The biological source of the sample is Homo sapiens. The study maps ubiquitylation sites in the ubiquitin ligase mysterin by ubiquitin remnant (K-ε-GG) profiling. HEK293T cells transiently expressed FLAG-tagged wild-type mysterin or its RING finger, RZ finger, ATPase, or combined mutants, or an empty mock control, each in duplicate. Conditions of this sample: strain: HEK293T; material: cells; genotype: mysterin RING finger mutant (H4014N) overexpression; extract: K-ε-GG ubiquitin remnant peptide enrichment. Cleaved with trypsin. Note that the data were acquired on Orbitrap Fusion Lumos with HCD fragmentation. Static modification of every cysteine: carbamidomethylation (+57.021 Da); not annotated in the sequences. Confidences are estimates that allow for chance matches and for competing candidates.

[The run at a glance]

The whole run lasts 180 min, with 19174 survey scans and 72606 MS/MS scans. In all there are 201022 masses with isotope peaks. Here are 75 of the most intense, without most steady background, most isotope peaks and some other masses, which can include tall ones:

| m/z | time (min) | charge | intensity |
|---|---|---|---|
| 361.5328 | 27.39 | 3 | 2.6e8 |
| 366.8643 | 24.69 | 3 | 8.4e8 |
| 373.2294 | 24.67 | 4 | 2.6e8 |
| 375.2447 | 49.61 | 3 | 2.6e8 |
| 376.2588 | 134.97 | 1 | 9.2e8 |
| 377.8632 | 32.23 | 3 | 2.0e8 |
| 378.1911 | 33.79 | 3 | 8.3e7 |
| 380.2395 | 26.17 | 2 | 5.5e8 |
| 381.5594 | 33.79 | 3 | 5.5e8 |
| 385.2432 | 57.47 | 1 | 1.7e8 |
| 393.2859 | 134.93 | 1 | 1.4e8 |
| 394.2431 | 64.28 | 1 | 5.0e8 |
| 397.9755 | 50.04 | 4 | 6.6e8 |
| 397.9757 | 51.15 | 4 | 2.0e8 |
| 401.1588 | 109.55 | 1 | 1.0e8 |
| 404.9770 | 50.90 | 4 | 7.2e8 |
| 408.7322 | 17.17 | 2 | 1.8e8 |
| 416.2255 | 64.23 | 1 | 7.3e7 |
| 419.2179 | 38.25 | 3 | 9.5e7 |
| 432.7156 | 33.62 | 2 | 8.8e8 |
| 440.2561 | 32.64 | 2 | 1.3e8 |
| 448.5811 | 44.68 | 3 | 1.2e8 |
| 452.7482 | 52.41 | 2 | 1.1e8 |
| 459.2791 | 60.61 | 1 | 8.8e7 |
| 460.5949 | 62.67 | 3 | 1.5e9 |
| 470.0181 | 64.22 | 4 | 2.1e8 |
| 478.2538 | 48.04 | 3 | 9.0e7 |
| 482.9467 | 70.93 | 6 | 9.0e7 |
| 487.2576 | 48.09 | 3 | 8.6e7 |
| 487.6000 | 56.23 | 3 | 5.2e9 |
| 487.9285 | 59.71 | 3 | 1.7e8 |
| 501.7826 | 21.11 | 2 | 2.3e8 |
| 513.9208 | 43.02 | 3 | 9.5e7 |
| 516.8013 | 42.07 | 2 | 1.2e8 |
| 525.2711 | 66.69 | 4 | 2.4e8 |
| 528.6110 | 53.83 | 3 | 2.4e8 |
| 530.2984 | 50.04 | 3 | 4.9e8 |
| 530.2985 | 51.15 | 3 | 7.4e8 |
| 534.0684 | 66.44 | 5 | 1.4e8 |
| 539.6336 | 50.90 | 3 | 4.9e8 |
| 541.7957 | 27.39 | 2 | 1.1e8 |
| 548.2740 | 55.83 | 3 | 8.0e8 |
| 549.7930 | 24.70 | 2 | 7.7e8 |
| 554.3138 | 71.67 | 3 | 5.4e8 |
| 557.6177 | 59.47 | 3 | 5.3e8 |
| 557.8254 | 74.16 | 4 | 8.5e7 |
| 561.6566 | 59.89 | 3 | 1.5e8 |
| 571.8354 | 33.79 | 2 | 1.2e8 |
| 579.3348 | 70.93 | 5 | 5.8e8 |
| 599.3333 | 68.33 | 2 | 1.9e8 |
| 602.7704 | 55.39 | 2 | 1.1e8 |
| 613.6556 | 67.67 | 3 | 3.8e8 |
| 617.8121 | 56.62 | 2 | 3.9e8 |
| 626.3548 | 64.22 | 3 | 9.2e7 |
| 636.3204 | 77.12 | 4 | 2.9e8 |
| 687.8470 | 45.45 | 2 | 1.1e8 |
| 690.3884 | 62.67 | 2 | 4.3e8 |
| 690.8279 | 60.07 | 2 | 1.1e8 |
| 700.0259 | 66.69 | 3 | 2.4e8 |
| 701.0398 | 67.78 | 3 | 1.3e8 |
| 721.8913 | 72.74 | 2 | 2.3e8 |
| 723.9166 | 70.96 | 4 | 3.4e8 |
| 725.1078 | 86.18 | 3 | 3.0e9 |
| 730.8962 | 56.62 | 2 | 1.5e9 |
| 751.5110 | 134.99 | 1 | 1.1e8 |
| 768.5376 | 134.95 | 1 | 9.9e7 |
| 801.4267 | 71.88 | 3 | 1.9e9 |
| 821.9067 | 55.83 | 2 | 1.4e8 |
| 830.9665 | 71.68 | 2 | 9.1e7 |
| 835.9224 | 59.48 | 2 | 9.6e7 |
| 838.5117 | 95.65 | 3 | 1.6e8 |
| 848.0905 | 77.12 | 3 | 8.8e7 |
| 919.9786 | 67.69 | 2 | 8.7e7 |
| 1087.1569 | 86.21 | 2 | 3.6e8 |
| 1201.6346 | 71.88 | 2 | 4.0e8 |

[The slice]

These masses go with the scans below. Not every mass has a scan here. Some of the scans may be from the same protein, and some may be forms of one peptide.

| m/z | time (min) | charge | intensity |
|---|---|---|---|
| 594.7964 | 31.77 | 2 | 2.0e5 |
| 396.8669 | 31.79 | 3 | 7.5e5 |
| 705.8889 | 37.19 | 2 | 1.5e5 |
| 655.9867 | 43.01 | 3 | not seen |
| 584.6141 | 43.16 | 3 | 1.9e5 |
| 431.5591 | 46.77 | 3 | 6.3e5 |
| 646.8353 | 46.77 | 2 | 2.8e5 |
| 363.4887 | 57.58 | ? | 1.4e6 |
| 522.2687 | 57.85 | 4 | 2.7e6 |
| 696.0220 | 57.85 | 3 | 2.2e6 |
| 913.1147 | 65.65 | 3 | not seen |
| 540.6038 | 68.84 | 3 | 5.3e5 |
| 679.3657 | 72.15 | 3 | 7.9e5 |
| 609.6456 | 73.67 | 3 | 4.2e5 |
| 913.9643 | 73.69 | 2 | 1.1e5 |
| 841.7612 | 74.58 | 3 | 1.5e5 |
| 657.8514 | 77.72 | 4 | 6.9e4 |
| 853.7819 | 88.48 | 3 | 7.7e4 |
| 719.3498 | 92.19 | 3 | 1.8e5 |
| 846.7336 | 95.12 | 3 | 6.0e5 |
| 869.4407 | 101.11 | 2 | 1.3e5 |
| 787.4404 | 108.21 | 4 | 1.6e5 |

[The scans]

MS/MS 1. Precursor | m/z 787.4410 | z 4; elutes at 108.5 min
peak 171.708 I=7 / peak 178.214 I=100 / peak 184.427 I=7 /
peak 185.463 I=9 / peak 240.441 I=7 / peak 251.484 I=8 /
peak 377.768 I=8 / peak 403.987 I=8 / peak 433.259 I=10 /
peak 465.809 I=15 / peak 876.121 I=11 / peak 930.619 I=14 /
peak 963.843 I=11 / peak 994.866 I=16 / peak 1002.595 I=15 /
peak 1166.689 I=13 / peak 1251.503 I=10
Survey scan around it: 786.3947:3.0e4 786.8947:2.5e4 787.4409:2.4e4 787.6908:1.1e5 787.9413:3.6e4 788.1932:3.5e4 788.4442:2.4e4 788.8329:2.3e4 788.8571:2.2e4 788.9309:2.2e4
Matches:
  K(+114.04)CSAAALDVLANVYRDELLPHILPLLK, 0.60
From: Transportin-1 (TNPO1, Q92973), if the peptide is right
Ions assigned:
ion	m/z
y8(2+)	465.809
y8	930.619
y17(2+)	1002.595

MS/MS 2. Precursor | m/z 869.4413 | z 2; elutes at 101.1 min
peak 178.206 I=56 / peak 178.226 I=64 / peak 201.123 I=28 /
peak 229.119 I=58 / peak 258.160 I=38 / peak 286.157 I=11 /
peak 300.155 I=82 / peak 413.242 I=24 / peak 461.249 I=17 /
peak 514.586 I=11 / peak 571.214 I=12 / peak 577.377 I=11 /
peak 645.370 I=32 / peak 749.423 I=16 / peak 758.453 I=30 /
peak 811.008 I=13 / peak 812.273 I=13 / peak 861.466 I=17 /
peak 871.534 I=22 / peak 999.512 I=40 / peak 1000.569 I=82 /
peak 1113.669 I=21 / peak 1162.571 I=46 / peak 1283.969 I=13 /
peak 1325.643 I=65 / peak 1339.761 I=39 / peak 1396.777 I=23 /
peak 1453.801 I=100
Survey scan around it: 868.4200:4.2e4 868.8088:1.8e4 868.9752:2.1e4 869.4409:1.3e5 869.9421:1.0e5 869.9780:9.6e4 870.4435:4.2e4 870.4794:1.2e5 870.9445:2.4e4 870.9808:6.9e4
Matches:
  DLAIYYSYGDFLLGK, 0.99
From: 28S rRNA (cytosine(4447)-C(5))-methyltransferase (NOP2, P46087)
Ions assigned:
ion	m/z
a2	201.123
b2	229.119
b3	300.155
b4	413.242
y5	577.377
y7	749.423
y9	999.512
y10	1162.571
y11	1325.643

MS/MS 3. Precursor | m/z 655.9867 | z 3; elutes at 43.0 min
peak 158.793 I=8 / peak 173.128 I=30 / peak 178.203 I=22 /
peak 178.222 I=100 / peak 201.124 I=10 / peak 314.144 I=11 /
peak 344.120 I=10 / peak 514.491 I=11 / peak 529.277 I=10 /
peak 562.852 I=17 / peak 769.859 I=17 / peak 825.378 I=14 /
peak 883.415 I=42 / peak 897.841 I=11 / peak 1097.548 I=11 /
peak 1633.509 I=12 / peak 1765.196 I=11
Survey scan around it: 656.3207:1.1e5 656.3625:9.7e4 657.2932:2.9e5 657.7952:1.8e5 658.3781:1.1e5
Matches:
  TVVQSCGHSLETK(+114.04)SYR, 0.60
From: E3 ubiquitin-protein ligase UBR1 (UBR1, Q8IWV7), if the peptide is right
Ions assigned:
ion	m/z
a2	173.128
b2	201.124
y12(2+)	769.859
y13-NH3(2+)	825.378
y14(2+)	883.415
y8	1097.548

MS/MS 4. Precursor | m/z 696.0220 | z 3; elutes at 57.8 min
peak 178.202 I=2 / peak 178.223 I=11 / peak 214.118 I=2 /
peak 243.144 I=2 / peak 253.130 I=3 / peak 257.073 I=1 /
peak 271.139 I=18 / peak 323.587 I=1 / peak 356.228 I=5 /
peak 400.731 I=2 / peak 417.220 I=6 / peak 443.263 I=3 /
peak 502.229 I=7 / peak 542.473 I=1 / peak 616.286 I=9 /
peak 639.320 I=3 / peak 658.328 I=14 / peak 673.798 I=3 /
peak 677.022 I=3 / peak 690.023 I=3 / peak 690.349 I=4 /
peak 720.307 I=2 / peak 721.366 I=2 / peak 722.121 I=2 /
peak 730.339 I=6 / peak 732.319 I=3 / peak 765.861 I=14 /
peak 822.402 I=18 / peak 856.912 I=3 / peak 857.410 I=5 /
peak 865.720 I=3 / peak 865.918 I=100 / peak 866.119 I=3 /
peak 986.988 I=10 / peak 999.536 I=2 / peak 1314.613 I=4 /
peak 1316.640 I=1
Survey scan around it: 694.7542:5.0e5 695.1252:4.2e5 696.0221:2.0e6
Matches:
  LK(+114.04)SLALDIDRDAEDQNR, 0.99
From: BET1-like protein (BET1L, Q9NYM9)
Ions assigned:
ion	m/z
b2	356.228
y3	417.220
b3	443.263
y8(2+)	502.229
y10(2+)	616.286
y16(3+)	658.328
y11(2+)	673.798
precursor-H2O(3+)	690.023
precursor-NH3(3+)	690.349
y12(2+)	730.339
y6	732.319
y13(2+)	765.861
y14(2+)	822.402
y15-H2O(2+)	856.912
y15-NH3(2+)	857.410
y15(2+)	865.918
y16(2+)	986.988

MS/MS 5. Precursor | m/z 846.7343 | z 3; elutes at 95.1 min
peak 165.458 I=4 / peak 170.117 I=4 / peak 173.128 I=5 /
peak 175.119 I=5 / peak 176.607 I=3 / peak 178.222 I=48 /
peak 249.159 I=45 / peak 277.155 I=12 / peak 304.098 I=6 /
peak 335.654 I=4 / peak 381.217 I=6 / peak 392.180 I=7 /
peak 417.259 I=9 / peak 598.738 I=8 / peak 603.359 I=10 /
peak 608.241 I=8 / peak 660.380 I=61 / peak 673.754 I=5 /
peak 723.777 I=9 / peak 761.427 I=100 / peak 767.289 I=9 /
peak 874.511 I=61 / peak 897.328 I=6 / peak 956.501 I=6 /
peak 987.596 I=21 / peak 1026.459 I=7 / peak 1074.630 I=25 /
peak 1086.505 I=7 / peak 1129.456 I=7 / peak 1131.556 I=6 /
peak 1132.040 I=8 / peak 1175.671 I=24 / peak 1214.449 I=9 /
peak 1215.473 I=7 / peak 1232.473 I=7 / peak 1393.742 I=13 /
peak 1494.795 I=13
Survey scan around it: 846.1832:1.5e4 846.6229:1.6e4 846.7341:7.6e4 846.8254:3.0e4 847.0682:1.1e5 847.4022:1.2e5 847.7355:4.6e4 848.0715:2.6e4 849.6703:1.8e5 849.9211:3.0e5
Matches:
  YLDGMDSDFTSMTSLLTGSVK(+114.04)R, 0.99
From: BET1-like protein (BET1L, Q9NYM9)
Ions assigned:
ion	m/z
y1	175.119
a2	249.159
b2	277.155
internal DGM	304.098
y6(2+)	381.217
b3	392.180
y2	417.259
y4	603.359
y5	660.380
y6	761.427
y7	874.511
b8	897.328
y8	987.596
y9	1074.630
y10	1175.671
b11	1232.473
y12	1393.742
y13	1494.795

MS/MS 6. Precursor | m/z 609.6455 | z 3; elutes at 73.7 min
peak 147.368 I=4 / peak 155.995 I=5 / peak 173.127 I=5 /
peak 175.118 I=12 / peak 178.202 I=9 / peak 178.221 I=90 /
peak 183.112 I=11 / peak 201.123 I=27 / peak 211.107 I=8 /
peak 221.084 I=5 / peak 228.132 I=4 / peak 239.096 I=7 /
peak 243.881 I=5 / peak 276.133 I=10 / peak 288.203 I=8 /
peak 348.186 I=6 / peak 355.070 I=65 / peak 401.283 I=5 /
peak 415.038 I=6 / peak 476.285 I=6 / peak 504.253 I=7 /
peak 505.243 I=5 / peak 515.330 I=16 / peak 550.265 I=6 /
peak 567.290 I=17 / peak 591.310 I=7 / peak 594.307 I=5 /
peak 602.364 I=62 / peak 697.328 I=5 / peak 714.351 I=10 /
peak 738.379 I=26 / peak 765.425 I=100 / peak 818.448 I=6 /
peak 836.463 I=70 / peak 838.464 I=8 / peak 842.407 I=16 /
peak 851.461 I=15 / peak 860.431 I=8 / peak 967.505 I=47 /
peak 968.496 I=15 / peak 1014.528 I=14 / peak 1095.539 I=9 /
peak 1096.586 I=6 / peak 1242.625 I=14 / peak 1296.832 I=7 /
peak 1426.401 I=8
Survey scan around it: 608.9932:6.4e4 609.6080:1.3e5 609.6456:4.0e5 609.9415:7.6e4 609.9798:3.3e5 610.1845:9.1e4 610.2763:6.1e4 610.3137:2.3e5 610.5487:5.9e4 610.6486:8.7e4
Matches:
  EVNK(+114.04)FQMAYSNLLR, 0.99
From: Signal recognition particle 14 kDa protein (SRP14, P37108)
Ions assigned:
ion	m/z
y1	175.118
a2	201.123
b2-H2O	211.107
internal NL	228.132
internal FQ	276.133
y2	288.203
y3	401.283
internal NK(+114.04)F	504.253
y4	515.330
b4-H2O	567.290
y5	602.364
b5-H2O	714.351
y6	765.425
y7-H2O	818.448
y7	836.463
b6-H2O	842.407
b6	860.431
y8	967.505
y10	1242.625

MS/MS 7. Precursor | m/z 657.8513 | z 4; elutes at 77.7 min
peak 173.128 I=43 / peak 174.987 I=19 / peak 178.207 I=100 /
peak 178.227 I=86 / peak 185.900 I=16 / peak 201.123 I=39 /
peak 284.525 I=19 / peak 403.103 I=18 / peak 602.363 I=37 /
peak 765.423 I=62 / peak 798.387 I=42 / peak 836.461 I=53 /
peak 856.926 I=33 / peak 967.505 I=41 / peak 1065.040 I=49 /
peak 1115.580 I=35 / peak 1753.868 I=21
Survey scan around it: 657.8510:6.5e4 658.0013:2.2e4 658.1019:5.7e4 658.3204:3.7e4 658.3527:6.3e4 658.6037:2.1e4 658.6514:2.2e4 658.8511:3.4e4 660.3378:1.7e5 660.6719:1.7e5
Matches:
  ISTVVSSK(+114.04)EVNKFQMAYSNLLR, 0.45
  ISTVVSSKEVNK(+114.04)FQMAYSNLLR, 0.45
Too few site-determining ions to place the modification firmly.
From: Signal recognition particle 14 kDa protein (SRP14, P37108)
Ions assigned, assuming the first:
ion	m/z
a2	173.128
b2	201.123
y5	602.363
y6	765.423
y7	836.461
y8	967.505
y17(2+)	1065.040

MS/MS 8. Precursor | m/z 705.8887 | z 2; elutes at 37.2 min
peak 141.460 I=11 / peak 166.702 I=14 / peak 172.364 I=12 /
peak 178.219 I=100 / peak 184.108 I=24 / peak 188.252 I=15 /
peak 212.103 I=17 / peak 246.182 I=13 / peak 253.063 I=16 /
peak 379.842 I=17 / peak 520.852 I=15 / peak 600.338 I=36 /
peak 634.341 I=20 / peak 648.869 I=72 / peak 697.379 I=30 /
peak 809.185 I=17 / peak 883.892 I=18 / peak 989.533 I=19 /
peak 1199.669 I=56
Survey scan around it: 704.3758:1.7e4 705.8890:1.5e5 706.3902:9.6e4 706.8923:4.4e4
Matches:
  NPPINTK(+114.04)SQAVK, 0.80
  NPPINTKSQAVK(+114.04), 0.10
Too few site-determining ions to place the modification firmly.
From: Actin-related protein 2/3 complex subunit 5 (ARPC5, O15511)
Ions assigned, assuming the first:
ion	m/z
a2	184.108
b2	212.103
y2	246.182
y10(2+)	600.338
y11(2+)	648.869
precursor-NH3(2+)	697.379
y8	989.533
y10	1199.669

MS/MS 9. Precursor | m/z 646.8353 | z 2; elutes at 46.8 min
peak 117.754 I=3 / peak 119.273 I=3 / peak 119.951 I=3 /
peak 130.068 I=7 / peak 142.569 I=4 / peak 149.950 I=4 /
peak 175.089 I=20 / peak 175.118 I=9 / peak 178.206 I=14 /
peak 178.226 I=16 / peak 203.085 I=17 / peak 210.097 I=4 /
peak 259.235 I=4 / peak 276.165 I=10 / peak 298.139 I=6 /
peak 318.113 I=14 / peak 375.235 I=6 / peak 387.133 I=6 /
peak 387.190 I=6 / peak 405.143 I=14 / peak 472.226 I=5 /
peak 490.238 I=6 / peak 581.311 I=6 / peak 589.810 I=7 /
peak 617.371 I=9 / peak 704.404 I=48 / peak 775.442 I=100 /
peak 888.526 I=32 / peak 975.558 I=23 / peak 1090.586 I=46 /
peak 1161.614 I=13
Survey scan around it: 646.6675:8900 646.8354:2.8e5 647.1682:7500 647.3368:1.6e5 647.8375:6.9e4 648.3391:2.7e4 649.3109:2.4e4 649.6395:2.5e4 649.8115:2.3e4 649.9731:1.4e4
Matches:
  MADSLASK(+114.04)VTR, 0.99
From: BET1-like protein (BET1L, Q9NYM9)
Ions assigned:
ion	m/z
a2	175.089
y1	175.118
b2	203.085
y2	276.165
b3	318.113
y3	375.235
b4-H2O	387.133
b4	405.143
y10(2+)	581.311
y4	617.371
y5	704.404
y6	775.442
y7	888.526
y8	975.558
y9	1090.586
y10	1161.614

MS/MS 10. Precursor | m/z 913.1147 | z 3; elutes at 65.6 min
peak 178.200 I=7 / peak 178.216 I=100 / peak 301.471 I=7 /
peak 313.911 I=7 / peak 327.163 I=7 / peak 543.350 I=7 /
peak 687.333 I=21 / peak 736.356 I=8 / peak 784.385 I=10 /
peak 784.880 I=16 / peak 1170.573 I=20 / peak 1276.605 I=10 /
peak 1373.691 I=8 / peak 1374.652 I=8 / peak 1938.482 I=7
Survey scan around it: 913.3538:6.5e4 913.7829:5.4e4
Matches:
  K(+114.04)QENKDEALPPPPPPEFCPAFSK, 0.40
  KQENK(+114.04)DEALPPPPPPEFCPAFSK, 0.20
Too few site-determining ions to place the modification firmly.
From: E3 ubiquitin-protein ligase UBR1 (UBR1, Q8IWV7), if the peptide is right
Ions assigned, assuming the first:
ion	m/z
y12(2+)	687.333
y14(2+)	784.385
y14(2+) isotope	784.880
b9	1170.573
y11	1276.605

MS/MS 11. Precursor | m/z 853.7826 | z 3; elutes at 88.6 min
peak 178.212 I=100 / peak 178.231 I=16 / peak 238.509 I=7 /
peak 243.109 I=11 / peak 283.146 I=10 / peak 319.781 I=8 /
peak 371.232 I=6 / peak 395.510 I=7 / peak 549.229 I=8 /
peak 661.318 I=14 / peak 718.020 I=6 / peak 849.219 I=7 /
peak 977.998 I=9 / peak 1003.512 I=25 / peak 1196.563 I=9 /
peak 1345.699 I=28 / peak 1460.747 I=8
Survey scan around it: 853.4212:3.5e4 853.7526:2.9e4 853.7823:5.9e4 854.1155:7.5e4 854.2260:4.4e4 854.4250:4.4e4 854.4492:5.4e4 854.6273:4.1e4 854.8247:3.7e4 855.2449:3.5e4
Matches:
  ANGIVVPSTIFDPSELQDLSSK(+114.04)K, 0.50
  ANGIVVPSTIFDPSELQDLSSKK(+114.04), 0.05
Too few site-determining ions to place the modification firmly.
From: Organic cation/carnitine transporter 2 (SLC22A5, O76082), if the peptide is right
Ions assigned, assuming the first:
ion	m/z
b3	243.109
internal PSTIFD	661.318
y17(2+)	1003.512
y11	1345.699
y12	1460.747

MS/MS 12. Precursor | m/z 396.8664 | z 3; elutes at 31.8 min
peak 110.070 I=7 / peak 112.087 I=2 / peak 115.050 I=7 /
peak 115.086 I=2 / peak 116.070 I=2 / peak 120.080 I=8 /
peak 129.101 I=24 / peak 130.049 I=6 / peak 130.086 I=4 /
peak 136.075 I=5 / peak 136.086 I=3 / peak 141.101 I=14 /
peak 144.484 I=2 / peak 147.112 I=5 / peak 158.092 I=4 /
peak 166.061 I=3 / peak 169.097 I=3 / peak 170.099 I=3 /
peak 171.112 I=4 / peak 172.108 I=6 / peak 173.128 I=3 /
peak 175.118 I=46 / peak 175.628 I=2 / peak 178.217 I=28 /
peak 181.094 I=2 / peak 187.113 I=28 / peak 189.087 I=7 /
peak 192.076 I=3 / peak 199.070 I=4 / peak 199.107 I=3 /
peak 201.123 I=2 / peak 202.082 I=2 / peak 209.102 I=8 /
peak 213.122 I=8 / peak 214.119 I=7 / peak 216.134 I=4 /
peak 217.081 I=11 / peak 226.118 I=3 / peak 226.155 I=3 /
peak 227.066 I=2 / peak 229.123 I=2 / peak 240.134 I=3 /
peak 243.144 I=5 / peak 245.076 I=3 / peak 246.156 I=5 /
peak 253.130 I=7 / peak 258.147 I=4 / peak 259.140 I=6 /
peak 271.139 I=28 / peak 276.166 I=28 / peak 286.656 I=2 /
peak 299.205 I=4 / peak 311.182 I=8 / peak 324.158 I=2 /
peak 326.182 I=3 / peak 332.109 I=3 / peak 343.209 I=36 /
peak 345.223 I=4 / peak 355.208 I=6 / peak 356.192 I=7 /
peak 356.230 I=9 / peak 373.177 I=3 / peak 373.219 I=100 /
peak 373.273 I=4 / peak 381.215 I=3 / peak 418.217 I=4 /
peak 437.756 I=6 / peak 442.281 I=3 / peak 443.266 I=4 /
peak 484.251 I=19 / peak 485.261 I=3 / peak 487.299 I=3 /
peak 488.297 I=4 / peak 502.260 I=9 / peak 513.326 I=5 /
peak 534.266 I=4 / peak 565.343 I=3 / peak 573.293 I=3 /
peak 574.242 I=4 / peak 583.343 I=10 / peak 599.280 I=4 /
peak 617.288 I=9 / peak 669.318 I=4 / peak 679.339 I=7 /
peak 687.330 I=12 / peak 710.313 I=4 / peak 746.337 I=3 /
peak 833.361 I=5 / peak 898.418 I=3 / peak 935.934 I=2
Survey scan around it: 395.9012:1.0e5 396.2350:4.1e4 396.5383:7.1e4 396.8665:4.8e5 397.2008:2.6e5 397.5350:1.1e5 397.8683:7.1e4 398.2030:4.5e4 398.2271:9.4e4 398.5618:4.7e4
Matches:
  LK(+114.04)SEDEPTR, 0.98
From: Transportin-1 (TNPO1, Q92973) (or a close relative)
Ions assigned:
ion	m/z
imm(R-NH3)	112.087
y1-NH3	158.092
internal PT-CO	171.112
y1	175.118
y3(2+)	187.113
internal SE-CO	189.087
internal SE-H2O	199.070
internal PT	199.107
internal SE	217.081
internal ED-H2O	227.066
internal ED	245.076
y2-NH3	259.140
y2	276.166
b4(2+)	286.656
internal SED	332.109
y3-H2O	355.208
y3-NH3	356.192
b2	356.230
y3	373.219
b3	443.266
y4-H2O	484.251
y4	502.260
internal K(+114.04)SED	574.242
y5-H2O	599.280
y5	617.288
b5-H2O	669.318
b5	687.330
y6	746.337
y7	833.361

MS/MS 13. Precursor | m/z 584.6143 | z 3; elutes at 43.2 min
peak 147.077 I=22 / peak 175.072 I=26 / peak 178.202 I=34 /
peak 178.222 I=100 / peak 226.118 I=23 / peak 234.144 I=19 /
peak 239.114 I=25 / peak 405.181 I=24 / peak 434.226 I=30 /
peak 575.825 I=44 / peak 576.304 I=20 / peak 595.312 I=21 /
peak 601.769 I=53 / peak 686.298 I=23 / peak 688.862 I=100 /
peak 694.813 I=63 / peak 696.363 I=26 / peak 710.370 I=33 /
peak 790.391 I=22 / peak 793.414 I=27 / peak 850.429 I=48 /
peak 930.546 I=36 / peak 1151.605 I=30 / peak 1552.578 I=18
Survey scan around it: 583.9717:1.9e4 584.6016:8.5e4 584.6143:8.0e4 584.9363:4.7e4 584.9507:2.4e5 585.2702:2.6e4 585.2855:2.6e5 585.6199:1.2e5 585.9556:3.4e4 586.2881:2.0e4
Matches:
  AK(+114.04)TTPECGPTGYVEK, 0.90
From: Protein JTB (JTB, O76095)
Ions assigned:
ion	m/z
y5	595.312
y6	696.363
y7	793.414
y8	850.429

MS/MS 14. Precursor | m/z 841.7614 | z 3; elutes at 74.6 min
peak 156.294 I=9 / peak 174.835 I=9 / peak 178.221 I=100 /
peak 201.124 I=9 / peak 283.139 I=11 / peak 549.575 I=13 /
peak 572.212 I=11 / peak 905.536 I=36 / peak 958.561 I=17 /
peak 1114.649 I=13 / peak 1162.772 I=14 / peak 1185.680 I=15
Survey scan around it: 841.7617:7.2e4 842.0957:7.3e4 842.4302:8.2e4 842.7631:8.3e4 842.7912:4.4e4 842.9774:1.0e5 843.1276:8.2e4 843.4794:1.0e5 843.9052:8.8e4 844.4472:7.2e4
Matches:
  EAMYNQLGLTGCAGVASNK(+114.04)LLAK, 0.55
From: DNA polymerase iota (POLI, Q9UNA4), if the peptide is right
Ions assigned:
ion	m/z
y2-NH3	201.124
y8	958.561
y10	1114.649
y11	1185.680

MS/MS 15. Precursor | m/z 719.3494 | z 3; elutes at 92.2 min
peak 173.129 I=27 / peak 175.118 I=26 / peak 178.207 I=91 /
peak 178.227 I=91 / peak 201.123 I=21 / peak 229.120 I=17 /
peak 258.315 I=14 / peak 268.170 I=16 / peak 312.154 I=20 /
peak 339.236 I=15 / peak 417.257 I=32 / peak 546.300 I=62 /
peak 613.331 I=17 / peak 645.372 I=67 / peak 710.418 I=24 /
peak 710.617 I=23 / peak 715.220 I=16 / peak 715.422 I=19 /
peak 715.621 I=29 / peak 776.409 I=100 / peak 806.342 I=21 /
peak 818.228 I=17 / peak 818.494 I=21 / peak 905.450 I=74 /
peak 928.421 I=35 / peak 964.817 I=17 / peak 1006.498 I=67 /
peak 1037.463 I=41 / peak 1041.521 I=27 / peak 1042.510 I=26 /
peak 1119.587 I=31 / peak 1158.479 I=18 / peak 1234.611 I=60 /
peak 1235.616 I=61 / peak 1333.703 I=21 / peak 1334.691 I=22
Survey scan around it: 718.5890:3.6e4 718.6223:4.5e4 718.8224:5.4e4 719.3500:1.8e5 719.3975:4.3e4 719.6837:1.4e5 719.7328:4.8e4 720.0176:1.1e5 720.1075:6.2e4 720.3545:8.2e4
Matches:
  LGFDENFVDLTEMVEK(+114.04)R, 0.99
From: DNA polymerase iota (POLI, Q9UNA4)
Ions assigned:
ion	m/z
y1	175.118
internal DL-CO	201.123
internal DL	229.120
y2	417.257
y3	546.300
y4	645.372
y5	776.409
b7-NH3	806.342
y6	905.450
y7	1006.498
b9	1037.463
y8	1119.587
y9	1234.611
y9 isotope	1235.616

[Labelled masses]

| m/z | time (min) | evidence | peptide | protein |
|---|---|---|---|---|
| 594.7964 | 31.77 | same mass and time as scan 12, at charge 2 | LK(+114.04)SEDEPTR | TNPO1 (or a close relative) |
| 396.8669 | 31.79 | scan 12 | LK(+114.04)SEDEPTR | TNPO1 (or a close relative) |
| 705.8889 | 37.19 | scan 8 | NPPINTK(+114.04)SQAVK (site uncertain) | ARPC5 |
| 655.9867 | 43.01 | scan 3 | TVVQSCGHSLETK(+114.04)SYR (uncertain) | UBR1, if the peptide is right |
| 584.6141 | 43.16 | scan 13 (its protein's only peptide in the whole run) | AK(+114.04)TTPECGPTGYVEK | JTB (rests on one peptide) |
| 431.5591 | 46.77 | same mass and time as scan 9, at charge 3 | MADSLASK(+114.04)VTR | BET1L |
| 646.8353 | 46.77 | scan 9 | MADSLASK(+114.04)VTR | BET1L |
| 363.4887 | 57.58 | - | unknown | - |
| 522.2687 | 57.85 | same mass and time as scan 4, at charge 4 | LK(+114.04)SLALDIDRDAEDQNR | BET1L |
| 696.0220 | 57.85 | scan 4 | LK(+114.04)SLALDIDRDAEDQNR | BET1L |
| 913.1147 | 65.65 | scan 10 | K(+114.04)QENKDEALPPPPPPEFCPAFSK (only a guess) | UBR1, if the peptide is right |
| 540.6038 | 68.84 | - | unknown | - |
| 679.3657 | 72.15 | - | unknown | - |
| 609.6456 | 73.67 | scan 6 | EVNK(+114.04)FQMAYSNLLR | SRP14 |
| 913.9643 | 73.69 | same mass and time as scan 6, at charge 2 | EVNK(+114.04)FQMAYSNLLR | SRP14 |
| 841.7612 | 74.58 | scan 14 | EAMYNQLGLTGCAGVASNK(+114.04)LLAK (uncertain) | POLI, if the peptide is right |
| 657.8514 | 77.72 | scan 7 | ISTVVSSK(+114.04)EVNKFQMAYSNLLR (site uncertain) | SRP14 |
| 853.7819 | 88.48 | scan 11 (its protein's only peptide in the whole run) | ANGIVVPSTIFDPSELQDLSSK(+114.04)K (uncertain) | SLC22A5, if the peptide is right (rests on one peptide) |
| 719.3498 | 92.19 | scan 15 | LGFDENFVDLTEMVEK(+114.04)R | POLI |
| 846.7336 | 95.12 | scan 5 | YLDGMDSDFTSMTSLLTGSVK(+114.04)R | BET1L |
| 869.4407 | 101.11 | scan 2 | DLAIYYSYGDFLLGK | NOP2 |
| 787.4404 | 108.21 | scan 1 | K(+114.04)CSAAALDVLANVYRDELLPHILPLLK (uncertain) | TNPO1, if the peptide is right |

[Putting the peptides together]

- Scans 4, 5 and 9: 3 peptides of BET1-like protein (BET1L, Q9NYM9). These scans cover residues 24-73 of its 111 residues.
- Scans 6 and 7: 2 peptides of Signal recognition particle 14 kDa protein (SRP14, P37108). These scans cover residues 67-88 of its 136 residues.